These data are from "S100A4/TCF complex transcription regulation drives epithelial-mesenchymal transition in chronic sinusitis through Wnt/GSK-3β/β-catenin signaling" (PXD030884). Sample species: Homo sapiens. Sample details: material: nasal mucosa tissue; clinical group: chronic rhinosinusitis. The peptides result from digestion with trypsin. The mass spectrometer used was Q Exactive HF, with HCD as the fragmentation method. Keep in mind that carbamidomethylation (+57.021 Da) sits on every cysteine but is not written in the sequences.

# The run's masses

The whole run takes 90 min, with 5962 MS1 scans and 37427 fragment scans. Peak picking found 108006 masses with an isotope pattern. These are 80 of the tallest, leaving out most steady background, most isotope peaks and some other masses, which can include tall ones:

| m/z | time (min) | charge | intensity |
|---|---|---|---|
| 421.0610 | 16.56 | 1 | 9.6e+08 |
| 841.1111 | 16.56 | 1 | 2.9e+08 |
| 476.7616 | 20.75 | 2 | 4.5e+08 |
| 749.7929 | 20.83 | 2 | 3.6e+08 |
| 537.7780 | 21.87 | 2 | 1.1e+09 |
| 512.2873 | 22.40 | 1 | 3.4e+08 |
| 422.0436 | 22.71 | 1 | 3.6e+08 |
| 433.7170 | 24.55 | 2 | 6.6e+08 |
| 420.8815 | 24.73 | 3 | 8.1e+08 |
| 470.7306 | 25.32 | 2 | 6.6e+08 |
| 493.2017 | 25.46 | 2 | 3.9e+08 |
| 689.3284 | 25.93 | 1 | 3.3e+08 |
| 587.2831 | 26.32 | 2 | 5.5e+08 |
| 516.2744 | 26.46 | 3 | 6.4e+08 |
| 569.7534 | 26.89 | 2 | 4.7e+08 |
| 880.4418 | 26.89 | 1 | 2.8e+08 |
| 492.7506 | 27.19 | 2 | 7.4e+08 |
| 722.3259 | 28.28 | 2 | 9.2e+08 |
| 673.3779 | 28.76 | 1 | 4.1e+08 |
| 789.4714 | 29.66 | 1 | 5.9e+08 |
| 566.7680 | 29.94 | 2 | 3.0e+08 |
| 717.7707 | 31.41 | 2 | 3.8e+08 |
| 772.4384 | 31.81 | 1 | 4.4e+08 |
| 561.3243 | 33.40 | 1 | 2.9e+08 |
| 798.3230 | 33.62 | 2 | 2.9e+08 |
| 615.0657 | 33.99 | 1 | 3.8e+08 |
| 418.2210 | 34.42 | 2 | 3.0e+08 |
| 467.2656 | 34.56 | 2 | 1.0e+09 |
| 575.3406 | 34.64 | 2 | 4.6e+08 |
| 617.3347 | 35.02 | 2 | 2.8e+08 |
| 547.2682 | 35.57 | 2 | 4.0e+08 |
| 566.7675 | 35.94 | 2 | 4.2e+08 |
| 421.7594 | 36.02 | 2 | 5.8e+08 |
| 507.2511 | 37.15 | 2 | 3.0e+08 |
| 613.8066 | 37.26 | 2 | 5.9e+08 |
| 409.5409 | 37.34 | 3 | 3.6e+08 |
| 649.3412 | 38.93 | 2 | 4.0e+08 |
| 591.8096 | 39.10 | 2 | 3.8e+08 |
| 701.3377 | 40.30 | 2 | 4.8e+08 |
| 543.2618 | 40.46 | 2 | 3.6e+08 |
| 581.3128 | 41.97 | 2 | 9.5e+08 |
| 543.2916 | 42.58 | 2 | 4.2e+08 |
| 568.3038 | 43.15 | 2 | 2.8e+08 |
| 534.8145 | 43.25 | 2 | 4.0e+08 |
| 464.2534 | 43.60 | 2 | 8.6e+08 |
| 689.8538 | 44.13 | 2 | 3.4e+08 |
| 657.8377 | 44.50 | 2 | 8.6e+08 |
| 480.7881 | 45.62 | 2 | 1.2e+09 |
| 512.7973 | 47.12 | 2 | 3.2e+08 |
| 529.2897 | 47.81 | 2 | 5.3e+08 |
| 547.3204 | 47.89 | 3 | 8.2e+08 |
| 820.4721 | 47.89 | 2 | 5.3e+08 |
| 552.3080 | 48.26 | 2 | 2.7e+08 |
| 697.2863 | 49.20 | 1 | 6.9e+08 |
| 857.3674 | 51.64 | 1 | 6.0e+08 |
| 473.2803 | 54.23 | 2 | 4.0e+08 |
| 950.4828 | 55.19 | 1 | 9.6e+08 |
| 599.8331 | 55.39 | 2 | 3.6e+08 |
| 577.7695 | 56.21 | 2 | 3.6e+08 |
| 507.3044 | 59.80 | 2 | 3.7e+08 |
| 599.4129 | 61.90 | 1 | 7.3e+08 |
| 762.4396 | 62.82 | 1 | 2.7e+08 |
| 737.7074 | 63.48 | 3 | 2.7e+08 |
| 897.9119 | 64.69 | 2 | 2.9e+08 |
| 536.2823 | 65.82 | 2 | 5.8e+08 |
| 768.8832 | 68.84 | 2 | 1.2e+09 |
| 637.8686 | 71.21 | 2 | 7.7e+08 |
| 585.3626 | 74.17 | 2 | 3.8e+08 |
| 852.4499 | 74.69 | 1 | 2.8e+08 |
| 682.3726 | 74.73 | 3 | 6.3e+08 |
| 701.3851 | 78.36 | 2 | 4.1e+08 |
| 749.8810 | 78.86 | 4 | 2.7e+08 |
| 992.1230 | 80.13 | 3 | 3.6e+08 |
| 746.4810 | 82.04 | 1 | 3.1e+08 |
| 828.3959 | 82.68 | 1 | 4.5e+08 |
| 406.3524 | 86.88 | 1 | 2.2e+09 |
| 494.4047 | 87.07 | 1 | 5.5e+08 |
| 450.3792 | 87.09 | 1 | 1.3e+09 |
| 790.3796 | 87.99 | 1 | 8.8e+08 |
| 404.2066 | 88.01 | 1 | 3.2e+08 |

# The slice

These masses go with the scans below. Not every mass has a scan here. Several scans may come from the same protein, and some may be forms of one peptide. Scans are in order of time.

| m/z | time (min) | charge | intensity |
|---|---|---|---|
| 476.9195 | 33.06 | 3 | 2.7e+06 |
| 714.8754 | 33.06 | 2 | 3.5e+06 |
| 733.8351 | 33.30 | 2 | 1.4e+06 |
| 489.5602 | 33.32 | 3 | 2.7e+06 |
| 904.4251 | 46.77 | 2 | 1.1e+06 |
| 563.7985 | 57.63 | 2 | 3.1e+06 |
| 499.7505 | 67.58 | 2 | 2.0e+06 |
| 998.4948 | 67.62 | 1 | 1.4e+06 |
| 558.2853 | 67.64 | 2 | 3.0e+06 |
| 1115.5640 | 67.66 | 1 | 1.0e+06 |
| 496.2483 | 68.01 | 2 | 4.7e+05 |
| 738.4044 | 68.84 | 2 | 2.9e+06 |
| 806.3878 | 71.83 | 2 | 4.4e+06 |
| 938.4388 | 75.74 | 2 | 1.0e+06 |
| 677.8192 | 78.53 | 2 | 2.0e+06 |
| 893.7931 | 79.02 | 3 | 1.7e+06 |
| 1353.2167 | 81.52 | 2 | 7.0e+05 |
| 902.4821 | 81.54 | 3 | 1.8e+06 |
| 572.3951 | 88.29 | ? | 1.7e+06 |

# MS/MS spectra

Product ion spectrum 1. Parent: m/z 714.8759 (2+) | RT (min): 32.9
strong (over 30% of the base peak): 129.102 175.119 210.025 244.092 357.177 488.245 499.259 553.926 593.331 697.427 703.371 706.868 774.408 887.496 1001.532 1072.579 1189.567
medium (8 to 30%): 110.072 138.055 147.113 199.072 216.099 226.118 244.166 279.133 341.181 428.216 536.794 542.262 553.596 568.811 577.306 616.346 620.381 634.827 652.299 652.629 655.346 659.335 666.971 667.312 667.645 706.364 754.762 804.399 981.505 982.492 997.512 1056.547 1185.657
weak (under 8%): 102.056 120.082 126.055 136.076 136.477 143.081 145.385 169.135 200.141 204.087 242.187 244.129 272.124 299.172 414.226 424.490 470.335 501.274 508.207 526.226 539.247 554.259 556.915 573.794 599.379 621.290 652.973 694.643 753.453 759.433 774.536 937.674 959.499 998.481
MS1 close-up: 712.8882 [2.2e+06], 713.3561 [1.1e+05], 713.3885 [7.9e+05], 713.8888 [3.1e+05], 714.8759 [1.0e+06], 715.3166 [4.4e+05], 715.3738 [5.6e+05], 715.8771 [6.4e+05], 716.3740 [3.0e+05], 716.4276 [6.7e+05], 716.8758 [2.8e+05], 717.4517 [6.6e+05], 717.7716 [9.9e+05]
Fragment ions: 102.056 imm(E) | 175.119 y1 | 216.099 a2 | 244.092 b2 | 299.172 internal LAN | 357.177 b3 | 428.216 b4 | 488.245 y4 | 501.274 y9^2+ | 536.794 y10^2+ | 542.262 b5 | 593.331 y11^2+ | 616.346 y5 | 655.346 b6 | 703.371 y6 | 706.364 parent-NH3^2+ | 706.868 parent-NH3^2+ M+1 | 774.408 y7 | 887.496 y8 | 1001.532 y9 | 1072.579 y10 | 1185.657 y11
Likeliest peptide: NELANIASKPSER
ID confidence: very strong, 99%
Also possible: none found
Protein: Collagen alpha-1(XII) chain (COL12A1, Q99715)

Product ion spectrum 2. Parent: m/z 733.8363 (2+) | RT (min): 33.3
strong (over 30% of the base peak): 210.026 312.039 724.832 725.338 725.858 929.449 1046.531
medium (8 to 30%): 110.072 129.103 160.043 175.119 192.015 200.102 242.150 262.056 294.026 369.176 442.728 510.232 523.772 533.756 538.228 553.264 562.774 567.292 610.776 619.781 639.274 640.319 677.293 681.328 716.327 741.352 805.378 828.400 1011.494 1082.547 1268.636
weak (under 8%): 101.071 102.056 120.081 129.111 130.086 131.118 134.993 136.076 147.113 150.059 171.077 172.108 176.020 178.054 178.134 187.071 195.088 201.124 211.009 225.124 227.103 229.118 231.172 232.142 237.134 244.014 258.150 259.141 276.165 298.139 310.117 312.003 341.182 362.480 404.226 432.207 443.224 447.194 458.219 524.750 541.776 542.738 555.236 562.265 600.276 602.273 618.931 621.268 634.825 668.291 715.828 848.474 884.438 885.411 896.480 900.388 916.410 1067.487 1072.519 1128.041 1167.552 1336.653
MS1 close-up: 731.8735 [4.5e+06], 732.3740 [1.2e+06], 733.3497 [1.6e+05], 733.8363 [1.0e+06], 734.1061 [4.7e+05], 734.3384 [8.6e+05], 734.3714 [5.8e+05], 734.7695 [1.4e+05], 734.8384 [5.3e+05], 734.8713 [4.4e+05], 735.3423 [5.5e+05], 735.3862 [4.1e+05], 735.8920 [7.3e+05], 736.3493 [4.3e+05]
Fragment ions: 101.071 imm(Q) | 110.072 imm(H) | 120.081 imm(F) | 136.076 imm(Y) | 175.119 y1 | 201.124 a2 | 229.118 b2 | 259.141 y2-NH3 | 276.165 y2 | 310.117 internal DGH | 404.226 y3 | 510.232 a5 | 524.750 y8-H2O^2+ | 533.756 y8^2+ | 538.228 b5 | 553.264 y9-H2O^2+ | 562.265 y9^2+ | 567.292 y4 | 610.776 y10-H2O^2+ | 619.781 y10^2+ | 621.268 b6-H2O | 639.274 b6 | 668.291 y11-H2O^2+ | 677.293 y11^2+ | 681.328 y5 | 724.832 parent-H2O^2+ | 725.338 parent-H2O^2+ M+1 | 828.400 y6 | 900.388 b8 | 929.449 y7
Likeliest peptide: LDDGHTFNYQTR
ID confidence: very strong, 99%
Also possible: none found
Protein: Neutral alpha-glucosidase AB (GANAB, Q14697)

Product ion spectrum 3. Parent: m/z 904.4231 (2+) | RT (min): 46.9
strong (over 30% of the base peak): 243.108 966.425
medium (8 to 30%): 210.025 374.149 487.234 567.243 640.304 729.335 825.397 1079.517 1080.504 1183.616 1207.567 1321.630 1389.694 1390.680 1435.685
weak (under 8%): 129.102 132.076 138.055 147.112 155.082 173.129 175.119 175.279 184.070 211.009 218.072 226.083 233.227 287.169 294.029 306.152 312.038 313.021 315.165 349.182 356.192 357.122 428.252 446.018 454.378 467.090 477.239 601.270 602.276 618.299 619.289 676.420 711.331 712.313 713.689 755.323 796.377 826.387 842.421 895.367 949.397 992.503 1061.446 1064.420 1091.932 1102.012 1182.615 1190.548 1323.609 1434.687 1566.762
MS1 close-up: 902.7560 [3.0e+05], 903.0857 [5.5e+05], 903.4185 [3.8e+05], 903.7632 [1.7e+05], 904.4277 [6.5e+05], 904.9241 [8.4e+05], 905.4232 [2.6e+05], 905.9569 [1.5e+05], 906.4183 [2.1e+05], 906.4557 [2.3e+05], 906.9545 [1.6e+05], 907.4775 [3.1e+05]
Fragment ions: 175.119 y1 | 226.083 b2-NH3 | 243.108 b2 | 349.182 y3 | 356.192 internal LNQ | 357.122 b3-NH3 | 374.149 b3 | 477.239 y4 | 487.234 b4 | 601.270 b5 | 640.304 y5 | 711.331 b6-H2O | 712.313 b6-NH3 | 729.335 b6 | 755.323 y6 | 825.397 b7-NH3 | 842.421 b7 | 949.397 y8-NH3 | 966.425 y8 | 1079.517 y9 | 1190.548 y10-NH3 | 1207.567 y10 | 1321.630 y11 | 1434.687 y12
Likeliest peptide: NQMLNQIPNDYQSSR
ID confidence: very strong, 99%
Also possible: none found
Protein: Collagen alpha-1(XII) chain (COL12A1, Q99715)

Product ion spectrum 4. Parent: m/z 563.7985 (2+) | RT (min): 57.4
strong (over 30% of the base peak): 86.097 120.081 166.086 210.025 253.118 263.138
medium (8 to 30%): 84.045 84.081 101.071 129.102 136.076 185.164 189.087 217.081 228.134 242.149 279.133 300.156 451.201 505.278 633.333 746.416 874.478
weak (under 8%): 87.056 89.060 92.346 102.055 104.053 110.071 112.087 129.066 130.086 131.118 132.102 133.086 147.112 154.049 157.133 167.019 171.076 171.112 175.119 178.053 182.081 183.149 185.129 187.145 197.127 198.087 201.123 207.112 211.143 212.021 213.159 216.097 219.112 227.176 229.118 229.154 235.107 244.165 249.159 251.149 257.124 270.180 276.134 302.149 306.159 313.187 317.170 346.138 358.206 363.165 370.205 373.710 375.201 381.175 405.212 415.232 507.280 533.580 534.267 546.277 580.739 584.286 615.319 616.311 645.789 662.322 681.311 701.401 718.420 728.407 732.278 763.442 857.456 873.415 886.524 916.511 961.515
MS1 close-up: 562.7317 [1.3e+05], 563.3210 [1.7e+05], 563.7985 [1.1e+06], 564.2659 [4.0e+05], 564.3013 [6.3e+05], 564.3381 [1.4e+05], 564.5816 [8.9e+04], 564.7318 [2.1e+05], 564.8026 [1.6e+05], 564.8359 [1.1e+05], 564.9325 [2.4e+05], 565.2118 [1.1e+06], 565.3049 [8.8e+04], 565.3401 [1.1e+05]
Fragment ions: 84.045 imm(Q-NH3) | 84.081 imm(K-NH3) | 86.097 imm(L/I) | 101.071 imm(Q) | 120.081 imm(F) | 166.086 y1 | 198.087 internal QS-H2O | 216.097 internal QS | 219.112 internal AF | 235.107 y2-H2O | 242.149 internal QI | 253.118 y2 | 276.134 internal FQ | 317.170 b6^2+ | 358.206 b4 | 363.165 y3-H2O | 370.205 internal QIQ | 373.710 b7^2+ | 381.175 y3 | 505.278 b5 | 615.319 b6-H2O | 616.311 b6-NH3 | 633.333 b6 | 718.420 a7 | 728.407 b7-H2O | 746.416 b7 | 857.456 b8-NH3 | 874.478 b8 | 961.515 b9
Likeliest peptide: KSAAFQIQSF
ID confidence: very strong, 99%
Also possible: none found
Protein: Collagen alpha-1(XII) chain (COL12A1, Q99715)

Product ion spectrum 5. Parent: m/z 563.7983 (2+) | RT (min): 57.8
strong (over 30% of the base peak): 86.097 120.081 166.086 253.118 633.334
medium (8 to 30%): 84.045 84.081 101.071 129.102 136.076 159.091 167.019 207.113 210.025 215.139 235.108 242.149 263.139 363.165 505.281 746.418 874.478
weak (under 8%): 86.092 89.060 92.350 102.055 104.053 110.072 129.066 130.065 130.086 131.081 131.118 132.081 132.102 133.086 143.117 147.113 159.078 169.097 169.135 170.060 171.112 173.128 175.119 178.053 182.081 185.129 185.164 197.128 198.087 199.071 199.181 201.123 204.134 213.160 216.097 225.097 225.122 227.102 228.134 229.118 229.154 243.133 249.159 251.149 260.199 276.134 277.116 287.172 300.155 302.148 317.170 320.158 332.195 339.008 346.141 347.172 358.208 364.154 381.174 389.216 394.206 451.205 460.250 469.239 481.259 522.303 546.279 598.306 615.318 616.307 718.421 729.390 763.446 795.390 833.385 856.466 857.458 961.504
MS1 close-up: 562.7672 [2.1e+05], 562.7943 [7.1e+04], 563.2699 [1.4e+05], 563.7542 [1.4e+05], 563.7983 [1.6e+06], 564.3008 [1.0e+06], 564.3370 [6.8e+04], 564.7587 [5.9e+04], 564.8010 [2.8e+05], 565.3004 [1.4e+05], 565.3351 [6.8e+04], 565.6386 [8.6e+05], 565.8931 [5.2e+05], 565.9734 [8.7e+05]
The same precursor as scan 4 and at about the same time. The peaks in common include that scan's b6, b6^2+, b7, b8, b9, y1, y2 and y3.
Fragment ions: 84.045 imm(Q-NH3) | 84.081 imm(K-NH3) | 86.097 imm(L/I) | 101.071 imm(Q) | 120.081 imm(F) | 131.081 internal SA-CO | 159.078 internal SA | 166.086 y1 | 198.087 internal QS-H2O | 216.097 internal QS | 235.108 y2-H2O | 242.149 internal QI | 253.118 y2 | 276.134 internal FQ | 287.172 b3 | 317.170 b6^2+ | 347.172 internal AFQ | 358.208 b4 | 363.165 y3-H2O | 364.154 y3-NH3 | 381.174 y3 | 389.216 internal FQI | 481.259 b9^2+ | 505.281 b5 | 615.318 b6-H2O | 616.307 b6-NH3 | 633.334 b6 | 718.421 a7 | 729.390 b7-NH3 | 746.418 b7 | 856.466 b8-H2O | 857.458 b8-NH3 | 874.478 b8 | 961.504 b9
Likeliest peptide: KSAAFQIQSF
ID confidence: very strong, 99%
Also possible: none found
Protein: Collagen alpha-1(XII) chain (COL12A1, Q99715)

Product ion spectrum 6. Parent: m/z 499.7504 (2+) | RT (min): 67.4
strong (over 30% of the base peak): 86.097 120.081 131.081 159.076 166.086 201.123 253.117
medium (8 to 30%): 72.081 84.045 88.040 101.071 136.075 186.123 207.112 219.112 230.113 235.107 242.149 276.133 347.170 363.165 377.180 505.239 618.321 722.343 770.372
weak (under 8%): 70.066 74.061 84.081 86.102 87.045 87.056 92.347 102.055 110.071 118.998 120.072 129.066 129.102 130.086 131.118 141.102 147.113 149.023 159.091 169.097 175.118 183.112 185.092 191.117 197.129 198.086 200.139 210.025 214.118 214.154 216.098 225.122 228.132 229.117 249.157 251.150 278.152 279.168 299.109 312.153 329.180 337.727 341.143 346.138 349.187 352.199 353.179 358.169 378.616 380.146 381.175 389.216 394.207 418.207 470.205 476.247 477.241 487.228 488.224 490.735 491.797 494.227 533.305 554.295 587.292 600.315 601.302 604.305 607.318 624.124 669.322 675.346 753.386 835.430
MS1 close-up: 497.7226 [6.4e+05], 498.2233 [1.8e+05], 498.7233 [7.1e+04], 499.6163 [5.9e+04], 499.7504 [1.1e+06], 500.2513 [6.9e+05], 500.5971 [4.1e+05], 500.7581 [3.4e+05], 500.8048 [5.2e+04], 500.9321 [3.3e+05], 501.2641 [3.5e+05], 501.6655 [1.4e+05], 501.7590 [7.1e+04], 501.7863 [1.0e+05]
Compared with scan 5, this peptide measures about 128.10 Da lighter. Shared peaks include scan 5's y1, y2 and y3. Moved by the same mass: that scan's b3 to 159.076 (b2 here), b4 to 230.113 (b3 here), b5 to 377.180 (b4 here), b6 to 505.239 (b5 here), b7 to 618.321 (b6 here).
Fragment ions: 84.045 imm(Q-NH3) | 86.097 imm(L/I) | 101.071 imm(Q) | 120.081 imm(F) | 131.081 a2 | 159.076 b2 | 166.086 y1 | 191.117 internal AF-CO | 198.086 internal QS-H2O | 214.154 internal QI-CO | 216.098 internal QS | 219.112 internal AF | 230.113 b3 | 235.107 y2-H2O | 242.149 internal QI | 253.117 y2 | 276.133 internal FQ | 329.180 internal IQS | 347.170 internal AFQ | 349.187 a4 | 363.165 y3-H2O | 377.180 b4 | 381.175 y3 | 389.216 internal FQI | 418.207 internal AAFQ | 476.247 y4-H2O | 477.241 a5 | 487.228 b5-H2O | 505.239 b5 | 600.315 b6-H2O | 601.302 b6-NH3 | 604.305 y5-H2O | 618.321 b6
Likeliest peptide: SAAFQIQSF
ID confidence: very strong, 99%
Also possible: none found
Protein: Collagen alpha-1(XII) chain (COL12A1, Q99715)

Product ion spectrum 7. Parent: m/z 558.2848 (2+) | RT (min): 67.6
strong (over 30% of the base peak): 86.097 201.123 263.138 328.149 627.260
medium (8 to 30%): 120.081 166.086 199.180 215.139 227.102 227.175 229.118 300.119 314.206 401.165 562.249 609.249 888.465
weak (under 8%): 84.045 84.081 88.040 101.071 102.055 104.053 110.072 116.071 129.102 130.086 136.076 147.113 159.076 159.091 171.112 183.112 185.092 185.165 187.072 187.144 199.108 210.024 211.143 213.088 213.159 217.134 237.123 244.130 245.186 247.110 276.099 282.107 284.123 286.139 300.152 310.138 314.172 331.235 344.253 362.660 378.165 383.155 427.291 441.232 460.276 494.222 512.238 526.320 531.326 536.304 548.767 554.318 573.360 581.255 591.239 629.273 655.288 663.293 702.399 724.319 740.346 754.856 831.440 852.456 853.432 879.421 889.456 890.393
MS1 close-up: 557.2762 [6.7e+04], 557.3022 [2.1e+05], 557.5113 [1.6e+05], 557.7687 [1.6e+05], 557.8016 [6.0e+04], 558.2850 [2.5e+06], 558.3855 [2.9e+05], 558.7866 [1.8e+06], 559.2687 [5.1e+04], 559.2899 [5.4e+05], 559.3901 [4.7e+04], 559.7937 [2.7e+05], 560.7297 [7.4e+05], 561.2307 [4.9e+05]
Fragment ions: 84.045 imm(E-H2O) | 86.097 imm(L/I) | 88.040 imm(D) | 102.055 imm(E) | 120.081 imm(F) | 166.086 y1 | 199.180 a2 | 227.175 b2 | 263.138 y2 | 282.107 internal PSD-H2O | 286.139 internal TPS | 300.119 internal PSD | 310.138 internal PET-H2O | 328.149 internal PET | 378.165 y3 | 401.165 internal TPSD | 441.232 internal LPET | 512.238 internal PETPS | 526.320 a5 | 536.304 b5-H2O | 554.318 b5 | 562.249 y5 | 627.260 internal PETPSD | 663.293 y6 | 853.432 b8
Likeliest peptide: LLPETPSDPF
ID confidence: very strong, 99%
Also possible: none found
Protein: Collagen alpha-1(XII) chain (COL12A1, Q99715)

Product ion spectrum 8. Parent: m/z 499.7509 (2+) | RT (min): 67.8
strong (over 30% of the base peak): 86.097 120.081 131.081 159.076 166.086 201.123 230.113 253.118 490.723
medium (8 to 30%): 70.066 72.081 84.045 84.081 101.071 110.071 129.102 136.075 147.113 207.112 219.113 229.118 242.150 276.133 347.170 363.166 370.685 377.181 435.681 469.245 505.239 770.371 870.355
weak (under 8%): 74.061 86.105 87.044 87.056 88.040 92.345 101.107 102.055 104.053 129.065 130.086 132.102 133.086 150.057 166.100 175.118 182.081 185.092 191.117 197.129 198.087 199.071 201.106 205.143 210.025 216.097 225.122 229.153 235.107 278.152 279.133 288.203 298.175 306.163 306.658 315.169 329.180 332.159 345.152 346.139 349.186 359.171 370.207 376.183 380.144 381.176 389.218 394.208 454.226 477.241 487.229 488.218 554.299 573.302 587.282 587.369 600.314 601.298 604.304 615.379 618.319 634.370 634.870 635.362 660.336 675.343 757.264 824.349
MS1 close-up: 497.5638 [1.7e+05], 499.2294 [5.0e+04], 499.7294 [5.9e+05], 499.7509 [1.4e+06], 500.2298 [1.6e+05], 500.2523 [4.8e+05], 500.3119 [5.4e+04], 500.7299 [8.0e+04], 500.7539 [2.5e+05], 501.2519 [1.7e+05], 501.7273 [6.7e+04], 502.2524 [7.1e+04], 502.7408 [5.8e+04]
Same precursor as scan 6 and at about the same time. Recurring here: that scan's b2, b3, b4, b5, b6, y1, y2 and y3.
Fragment ions: 84.045 imm(Q-NH3) | 86.097 imm(L/I) | 101.071 imm(Q) | 120.081 imm(F) | 131.081 a2 | 159.076 b2 | 166.086 y1 | 191.117 internal AF-CO | 198.087 internal QS-H2O | 216.097 internal QS | 219.113 internal AF | 230.113 b3 | 235.107 y2-H2O | 242.150 internal QI | 253.118 y2 | 276.133 internal FQ | 329.180 internal IQS | 347.170 internal AFQ | 349.186 a4 | 359.171 b4-H2O | 363.166 y3-H2O | 370.207 internal QIQ | 377.181 b4 | 381.176 y3 | 389.218 internal FQI | 477.241 a5 | 487.229 b5-H2O | 488.218 b5-NH3 | 505.239 b5 | 600.314 b6-H2O | 601.298 b6-NH3 | 604.304 y5-H2O | 618.319 b6
Likeliest peptide: SAAFQIQSF
ID confidence: very strong, 99%
Also possible: none found
Protein: Collagen alpha-1(XII) chain (COL12A1, Q99715)

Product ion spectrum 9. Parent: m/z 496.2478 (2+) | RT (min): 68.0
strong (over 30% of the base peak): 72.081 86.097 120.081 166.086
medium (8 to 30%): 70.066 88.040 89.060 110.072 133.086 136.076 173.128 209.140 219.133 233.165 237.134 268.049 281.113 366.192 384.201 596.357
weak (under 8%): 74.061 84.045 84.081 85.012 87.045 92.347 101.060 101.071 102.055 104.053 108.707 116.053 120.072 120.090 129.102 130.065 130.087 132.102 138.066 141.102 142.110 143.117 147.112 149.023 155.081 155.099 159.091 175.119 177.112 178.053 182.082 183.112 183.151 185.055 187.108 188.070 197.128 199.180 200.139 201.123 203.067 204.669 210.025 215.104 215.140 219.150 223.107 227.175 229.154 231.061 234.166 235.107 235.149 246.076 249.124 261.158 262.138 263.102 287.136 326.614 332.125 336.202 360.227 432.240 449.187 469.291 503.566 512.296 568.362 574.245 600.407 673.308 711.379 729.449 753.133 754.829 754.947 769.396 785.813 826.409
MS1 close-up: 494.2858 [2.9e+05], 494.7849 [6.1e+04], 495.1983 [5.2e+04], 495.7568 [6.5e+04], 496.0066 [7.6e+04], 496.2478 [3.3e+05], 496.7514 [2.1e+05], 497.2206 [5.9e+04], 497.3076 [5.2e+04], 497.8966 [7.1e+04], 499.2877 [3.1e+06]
Fragment ions: 72.081 imm(V) | 86.097 imm(L/I) | 88.040 imm(D) | 110.072 imm(H) | 120.081 imm(F) | 166.086 y1 | 187.108 internal VD-CO | 203.067 internal DD-CO | 209.140 a2 | 215.104 internal VD | 231.061 internal DD | 233.165 internal FI-CO | 237.134 b2 | 261.158 internal FI | 263.102 y2-H2O | 281.113 y2 | 360.227 internal VFI | 366.192 b3-H2O | 384.201 b3 | 568.362 a5 | 596.357 b5 | 711.379 b6 | 826.409 b7
Likeliest peptide: HVFIVDDF
ID confidence: strong, 90%
Also possible: none found
Protein: Collagen alpha-1(XII) chain (COL12A1, Q99715)

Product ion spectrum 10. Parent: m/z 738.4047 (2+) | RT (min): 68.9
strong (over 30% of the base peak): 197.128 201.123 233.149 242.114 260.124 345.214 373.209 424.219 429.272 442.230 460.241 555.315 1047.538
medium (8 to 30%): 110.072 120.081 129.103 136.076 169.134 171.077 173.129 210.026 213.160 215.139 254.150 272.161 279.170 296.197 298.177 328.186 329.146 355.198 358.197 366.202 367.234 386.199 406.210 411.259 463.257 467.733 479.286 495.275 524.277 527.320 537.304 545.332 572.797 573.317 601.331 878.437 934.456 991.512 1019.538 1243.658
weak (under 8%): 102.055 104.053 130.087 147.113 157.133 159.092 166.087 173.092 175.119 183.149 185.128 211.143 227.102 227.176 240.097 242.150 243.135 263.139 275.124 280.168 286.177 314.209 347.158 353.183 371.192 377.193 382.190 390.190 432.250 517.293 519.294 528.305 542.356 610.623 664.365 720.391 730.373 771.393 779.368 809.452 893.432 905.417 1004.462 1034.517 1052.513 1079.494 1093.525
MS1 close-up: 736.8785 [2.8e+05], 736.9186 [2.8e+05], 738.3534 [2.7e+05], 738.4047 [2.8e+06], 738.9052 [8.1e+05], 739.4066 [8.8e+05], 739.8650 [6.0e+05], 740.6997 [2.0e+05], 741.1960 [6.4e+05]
Fragment ions: 110.072 imm(H) | 136.076 imm(Y) | 215.139 y2-H2O | 233.149 y2 | 275.124 b2 | 280.168 internal PVT-H2O | 298.177 internal PVT | 314.209 y3-H2O | 377.193 b7-H2O^2+ | 386.199 b7^2+ | 411.259 y4-H2O | 429.272 y4 | 467.733 b8^2+ | 524.277 b9^2+ | 542.356 y5 | 572.797 b10^2+ | 771.393 b7 | 934.456 b8 | 1019.538 a9 | 1047.538 b9 | 1243.658 b11
Likeliest peptide: HHGPQTLYLPVTL
ID confidence: very strong, 99%
Also possible: none found
Protein: Neutral alpha-glucosidase AB (GANAB, Q14697)

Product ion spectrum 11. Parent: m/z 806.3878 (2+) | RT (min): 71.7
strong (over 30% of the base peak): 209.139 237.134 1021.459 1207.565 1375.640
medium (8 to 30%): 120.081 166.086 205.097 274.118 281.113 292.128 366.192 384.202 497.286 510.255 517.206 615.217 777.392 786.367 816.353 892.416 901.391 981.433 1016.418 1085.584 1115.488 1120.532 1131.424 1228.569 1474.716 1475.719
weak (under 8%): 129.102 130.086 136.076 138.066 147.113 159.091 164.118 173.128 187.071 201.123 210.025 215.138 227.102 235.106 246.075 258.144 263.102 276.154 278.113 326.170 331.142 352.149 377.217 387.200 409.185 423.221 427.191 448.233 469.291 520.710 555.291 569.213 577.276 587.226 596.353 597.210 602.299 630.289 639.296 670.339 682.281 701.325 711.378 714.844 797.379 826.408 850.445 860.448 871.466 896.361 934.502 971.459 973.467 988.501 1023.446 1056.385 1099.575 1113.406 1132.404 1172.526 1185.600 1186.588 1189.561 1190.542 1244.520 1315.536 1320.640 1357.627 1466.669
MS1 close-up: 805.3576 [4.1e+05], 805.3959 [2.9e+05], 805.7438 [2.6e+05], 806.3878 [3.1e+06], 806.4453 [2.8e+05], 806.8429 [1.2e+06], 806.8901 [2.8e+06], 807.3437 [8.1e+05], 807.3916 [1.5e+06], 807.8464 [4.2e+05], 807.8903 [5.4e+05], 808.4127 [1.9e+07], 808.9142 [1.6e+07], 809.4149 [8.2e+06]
Compared with scan 9, this peptide measures about 620.28 Da heavier. Recurring here: that scan's b2, b3, b5, b6 and b7. Moved by the same mass: scan 9's y1 to 786.367 (y6 here), y2 to 901.391 (y7 here).
Fragment ions: 120.081 imm(F) | 129.102 y1-H2O | 130.086 y1-NH3 | 147.113 y1 | 209.139 a2 | 235.106 internal SF | 237.134 b2 | 258.144 y2-H2O | 263.102 internal DF | 276.154 y2 | 366.192 b3-H2O | 384.202 b3 | 423.221 y3 | 469.291 a4 | 497.286 b4 | 510.255 y4 | 596.353 b5 | 639.296 y5 | 711.378 b6 | 786.367 y6 | 797.379 parent-H2O^2+ | 826.408 b7 | 901.391 y7 | 973.467 b8 | 1016.418 y8 | 1115.488 y9 | 1228.569 y10 | 1357.627 y11-H2O | 1375.640 y11 | 1474.716 y12 | 1475.719 y12 M+1
Likeliest peptide: HVFIVDDFESFEK
ID confidence: very strong, 99%
Also possible: none found
Protein: Collagen alpha-1(XII) chain (COL12A1, Q99715)

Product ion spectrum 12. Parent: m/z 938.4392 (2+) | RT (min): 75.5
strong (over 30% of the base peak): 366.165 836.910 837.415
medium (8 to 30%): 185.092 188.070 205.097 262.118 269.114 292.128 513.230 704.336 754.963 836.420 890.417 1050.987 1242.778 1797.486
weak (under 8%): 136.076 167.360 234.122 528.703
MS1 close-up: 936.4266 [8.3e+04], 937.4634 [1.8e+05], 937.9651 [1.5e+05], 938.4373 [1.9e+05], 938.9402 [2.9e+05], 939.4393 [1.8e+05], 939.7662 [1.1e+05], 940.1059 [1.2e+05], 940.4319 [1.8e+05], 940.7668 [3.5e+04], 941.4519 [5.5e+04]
Fragment ions: 136.076 imm(Y) | 234.122 a2 | 262.118 b2 | 269.114 y2 | 292.128 internal GSF | 366.165 y3 | 513.230 y4 | 704.336 b7
Likeliest peptide: NFASVQGVSLESGSFPSY
ID confidence: strong, 90%
Also possible: none found
Protein: Collagen alpha-1(XII) chain (COL12A1, Q99715)

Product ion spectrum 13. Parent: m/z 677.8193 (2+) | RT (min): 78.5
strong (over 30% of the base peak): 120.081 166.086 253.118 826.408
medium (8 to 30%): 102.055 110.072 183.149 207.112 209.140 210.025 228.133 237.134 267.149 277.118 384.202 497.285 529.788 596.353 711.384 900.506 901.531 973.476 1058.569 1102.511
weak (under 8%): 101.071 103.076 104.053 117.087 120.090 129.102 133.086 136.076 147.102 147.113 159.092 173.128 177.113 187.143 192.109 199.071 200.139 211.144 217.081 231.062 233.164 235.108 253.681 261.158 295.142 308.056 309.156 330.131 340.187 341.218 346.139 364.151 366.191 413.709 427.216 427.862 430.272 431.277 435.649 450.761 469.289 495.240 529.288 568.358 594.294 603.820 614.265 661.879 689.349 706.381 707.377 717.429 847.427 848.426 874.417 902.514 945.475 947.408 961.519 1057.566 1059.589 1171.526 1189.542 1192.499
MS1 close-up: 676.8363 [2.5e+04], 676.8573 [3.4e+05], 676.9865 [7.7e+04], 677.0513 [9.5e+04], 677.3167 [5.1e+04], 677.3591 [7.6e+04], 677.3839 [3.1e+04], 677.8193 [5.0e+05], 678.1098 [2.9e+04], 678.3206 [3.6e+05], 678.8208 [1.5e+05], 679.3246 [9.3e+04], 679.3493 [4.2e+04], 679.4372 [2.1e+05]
Relative to scan 11, this peptide measures about 257.14 Da lighter. Recurring here: scan 11's b2, b3, b4, b5, b6, b7 and b8. Moved by the same mass: scan 11's y3 to 166.086 (y1 here), y4 to 253.118 (y2 here).
Fragment ions: 102.055 imm(E) | 110.072 imm(H) | 120.081 imm(F) | 166.086 y1 | 199.071 internal ES-H2O | 209.140 a2 | 217.081 internal ES | 231.062 internal DD | 233.164 internal FI-CO | 235.108 y2-H2O | 237.134 b2 | 253.118 y2 | 261.158 internal FI | 277.118 internal FE | 330.131 internal VDD | 364.151 y3-H2O | 366.191 b3-H2O | 384.202 b3 | 413.709 b7^2+ | 469.289 a4 | 497.285 b4 | 568.358 a5 | 596.353 b5 | 711.384 b6 | 826.408 b7 | 945.475 a8 | 973.476 b8 | 1102.511 b9 | 1171.526 b10-H2O | 1189.542 b10
Likeliest peptide: HVFIVDDFESF
ID confidence: very strong, 99%
Also possible: none found
Protein: Collagen alpha-1(XII) chain (COL12A1, Q99715)

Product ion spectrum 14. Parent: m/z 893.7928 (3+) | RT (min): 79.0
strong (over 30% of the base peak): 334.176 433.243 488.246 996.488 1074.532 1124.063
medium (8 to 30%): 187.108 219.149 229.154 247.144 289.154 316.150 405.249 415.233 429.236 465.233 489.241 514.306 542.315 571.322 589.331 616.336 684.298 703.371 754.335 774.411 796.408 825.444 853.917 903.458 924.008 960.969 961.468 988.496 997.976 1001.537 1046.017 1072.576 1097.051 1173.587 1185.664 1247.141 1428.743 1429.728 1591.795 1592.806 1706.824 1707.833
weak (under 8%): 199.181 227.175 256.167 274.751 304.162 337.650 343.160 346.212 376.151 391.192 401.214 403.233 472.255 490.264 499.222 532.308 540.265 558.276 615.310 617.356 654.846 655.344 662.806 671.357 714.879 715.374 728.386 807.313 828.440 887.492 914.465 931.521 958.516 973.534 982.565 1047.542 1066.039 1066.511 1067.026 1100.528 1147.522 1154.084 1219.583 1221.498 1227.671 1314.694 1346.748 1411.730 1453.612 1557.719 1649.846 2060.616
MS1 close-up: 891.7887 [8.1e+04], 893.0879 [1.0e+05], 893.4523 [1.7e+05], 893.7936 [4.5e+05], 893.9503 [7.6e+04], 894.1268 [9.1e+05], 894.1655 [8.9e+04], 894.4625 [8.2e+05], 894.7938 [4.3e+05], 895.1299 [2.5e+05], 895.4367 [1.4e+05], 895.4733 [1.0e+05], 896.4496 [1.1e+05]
Relative to scan 1, the neutral mass is about 1250.62 Da heavier. The peaks in common include scan 1's y4, y5, y6, y7, y8, y9, y10 and y11.
Fragment ions: 187.108 b2 | 219.149 internal VF-CO | 247.144 internal VF | 256.167 internal VVG | 304.162 y2 | 334.176 b3 | 343.160 internal GVAD | 346.212 internal VFV | 391.192 y3 | 403.233 internal FVVG | 405.249 a4 | 415.233 b4-H2O | 433.243 b4 | 488.246 y4 | 514.306 b5-H2O | 532.308 b5 | 571.322 b6-H2O | 589.331 b6 | 616.336 y5 | 703.371 y6 | 714.879 y13^2+ | 715.374 y13^2+ M+1 | 774.411 y7 | 796.408 y14^2+ | 853.917 y15^2+ | 887.492 y8 | 903.458 y16^2+ | 960.969 y17^2+ | 961.468 y17^2+ M+1 | 973.534 b10 | 996.488 y18^2+ | 1001.537 y9 | 1046.017 y19^2+ | 1072.576 y10 | 1074.532 y20^2+ | 1124.063 y21^2+ | 1173.587 y22^2+ | 1185.664 y11 | 1247.141 y23^2+ | 1314.694 y12 | 1411.730 y13-NH3 | 1428.743 y13 | 1591.795 y14 | 1592.806 y14 M+1 | 1706.824 y15 | 1707.833 y15 M+1
Likeliest peptide: SVFVVGVADVDYNELANIASKPSER
ID confidence: very strong, 99%
Also possible: none found
Protein: Collagen alpha-1(XII) chain (COL12A1, Q99715)

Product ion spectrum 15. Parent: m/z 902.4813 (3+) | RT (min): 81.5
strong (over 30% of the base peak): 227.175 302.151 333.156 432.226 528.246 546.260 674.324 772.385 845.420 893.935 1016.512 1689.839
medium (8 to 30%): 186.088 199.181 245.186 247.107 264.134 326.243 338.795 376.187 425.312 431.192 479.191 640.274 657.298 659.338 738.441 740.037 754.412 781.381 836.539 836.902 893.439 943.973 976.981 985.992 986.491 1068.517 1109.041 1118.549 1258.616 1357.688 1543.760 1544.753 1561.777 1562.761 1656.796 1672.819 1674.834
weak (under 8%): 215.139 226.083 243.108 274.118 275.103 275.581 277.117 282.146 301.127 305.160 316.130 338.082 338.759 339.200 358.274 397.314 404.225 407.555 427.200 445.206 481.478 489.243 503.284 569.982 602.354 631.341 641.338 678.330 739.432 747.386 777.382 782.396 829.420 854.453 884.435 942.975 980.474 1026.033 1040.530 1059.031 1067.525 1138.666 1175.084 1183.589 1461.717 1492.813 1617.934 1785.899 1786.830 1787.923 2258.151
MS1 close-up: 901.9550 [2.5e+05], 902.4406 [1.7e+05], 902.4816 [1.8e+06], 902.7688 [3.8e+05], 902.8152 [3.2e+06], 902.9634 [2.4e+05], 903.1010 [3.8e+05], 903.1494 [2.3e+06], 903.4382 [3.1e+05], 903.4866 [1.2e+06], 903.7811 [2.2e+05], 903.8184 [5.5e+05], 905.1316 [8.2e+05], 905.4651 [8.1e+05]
Fragment ions: 186.088 b2 | 215.139 internal TI | 227.175 y2-H2O | 243.108 internal NQ | 245.186 y2 | 264.134 internal PPS-H2O | 282.146 internal PPS | 305.160 a3 | 316.130 b3-NH3 | 333.156 b3 | 358.274 y3 | 432.226 b4 | 445.206 internal PPSY | 489.243 internal FVNQ | 546.260 b5 | 657.298 b6-NH3 | 659.338 internal PPSYTI | 674.324 b6 | 836.902 b16-NH3^2+ | 845.420 b16^2+ | 976.981 b19-H2O^2+ | 985.992 b19^2+ | 1067.525 b20^2+ | 1109.041 b21-H2O^2+ | 1672.819 b16-NH3 | 1689.839 b16
Likeliest peptide: NAFVNQPTADLHPNGLPPSYTIILL
ID confidence: strong, 90%
Also possible: none found
Protein: Collagen alpha-1(XII) chain (COL12A1, Q99715)

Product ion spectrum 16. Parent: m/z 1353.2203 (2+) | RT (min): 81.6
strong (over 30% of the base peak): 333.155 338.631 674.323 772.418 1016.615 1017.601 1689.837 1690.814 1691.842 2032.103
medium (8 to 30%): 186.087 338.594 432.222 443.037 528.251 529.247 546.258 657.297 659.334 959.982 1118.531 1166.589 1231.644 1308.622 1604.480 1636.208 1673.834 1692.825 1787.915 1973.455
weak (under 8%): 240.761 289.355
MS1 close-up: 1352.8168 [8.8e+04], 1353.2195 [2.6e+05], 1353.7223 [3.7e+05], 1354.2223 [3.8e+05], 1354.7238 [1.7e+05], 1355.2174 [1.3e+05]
The same neutral mass as scan 15, at another charge and at about the same time. Shared peaks include that scan's b2, b3, b4, b5, b6 and b16.
Fragment ions: 186.087 b2 | 333.155 b3 | 432.222 b4 | 528.251 b5-H2O | 529.247 b5-NH3 | 546.258 b5 | 657.297 b6-NH3 | 659.334 internal PPSYTI | 674.323 b6 | 1016.615 y9 | 1308.622 b12 | 1689.837 b16 | 2032.103 y19
Likeliest peptide: NAFVNQPTADLHPNGLPPSYTIILL
ID confidence: strong, 90%
Also possible: none found
Protein: Collagen alpha-1(XII) chain (COL12A1, Q99715)

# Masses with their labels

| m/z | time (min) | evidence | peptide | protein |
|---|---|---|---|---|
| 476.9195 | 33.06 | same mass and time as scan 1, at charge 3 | NELANIASKPSER | COL12A1 |
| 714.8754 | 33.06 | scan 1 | NELANIASKPSER | COL12A1 |
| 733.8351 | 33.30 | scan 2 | LDDGHTFNYQTR | GANAB |
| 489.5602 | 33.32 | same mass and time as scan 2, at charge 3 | LDDGHTFNYQTR | GANAB |
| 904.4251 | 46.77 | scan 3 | NQMLNQIPNDYQSSR | COL12A1 |
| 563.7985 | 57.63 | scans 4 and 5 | KSAAFQIQSF | COL12A1 |
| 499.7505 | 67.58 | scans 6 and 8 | SAAFQIQSF | COL12A1 |
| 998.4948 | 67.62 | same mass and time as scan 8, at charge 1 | SAAFQIQSF | COL12A1 |
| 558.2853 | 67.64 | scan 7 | LLPETPSDPF | COL12A1 |
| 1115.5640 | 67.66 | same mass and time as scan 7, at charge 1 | LLPETPSDPF | COL12A1 |
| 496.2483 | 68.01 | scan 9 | HVFIVDDF | COL12A1 |
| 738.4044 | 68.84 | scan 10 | HHGPQTLYLPVTL | GANAB |
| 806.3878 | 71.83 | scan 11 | HVFIVDDFESFEK | COL12A1 |
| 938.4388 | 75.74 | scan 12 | NFASVQGVSLESGSFPSY | COL12A1 |
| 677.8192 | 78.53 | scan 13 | HVFIVDDFESF | COL12A1 |
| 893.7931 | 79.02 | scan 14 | SVFVVGVADVDYNELANIASKPSER | COL12A1 |
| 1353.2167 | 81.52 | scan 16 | NAFVNQPTADLHPNGLPPSYTIILL | COL12A1 |
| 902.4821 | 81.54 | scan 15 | NAFVNQPTADLHPNGLPPSYTIILL | COL12A1 |
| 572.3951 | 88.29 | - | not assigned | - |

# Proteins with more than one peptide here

- Scans 1, 3, 4, 5, 6, 7, 8, 9, 11, 12, 13, 14, 15 and 16: 11 peptides of Collagen alpha-1(XII) chain (COL12A1, Q99715). These scans cover residues 2454-2491, 2533-2550, 2558-2582, 2585-2594, 2697-2706 and 2924-2938 of its 3063 residues.
- Scans 2 and 10: 2 peptides of Neutral alpha-glucosidase AB (GANAB, Q14697). These scans cover residues 785-797 and 846-857 of its 944 residues.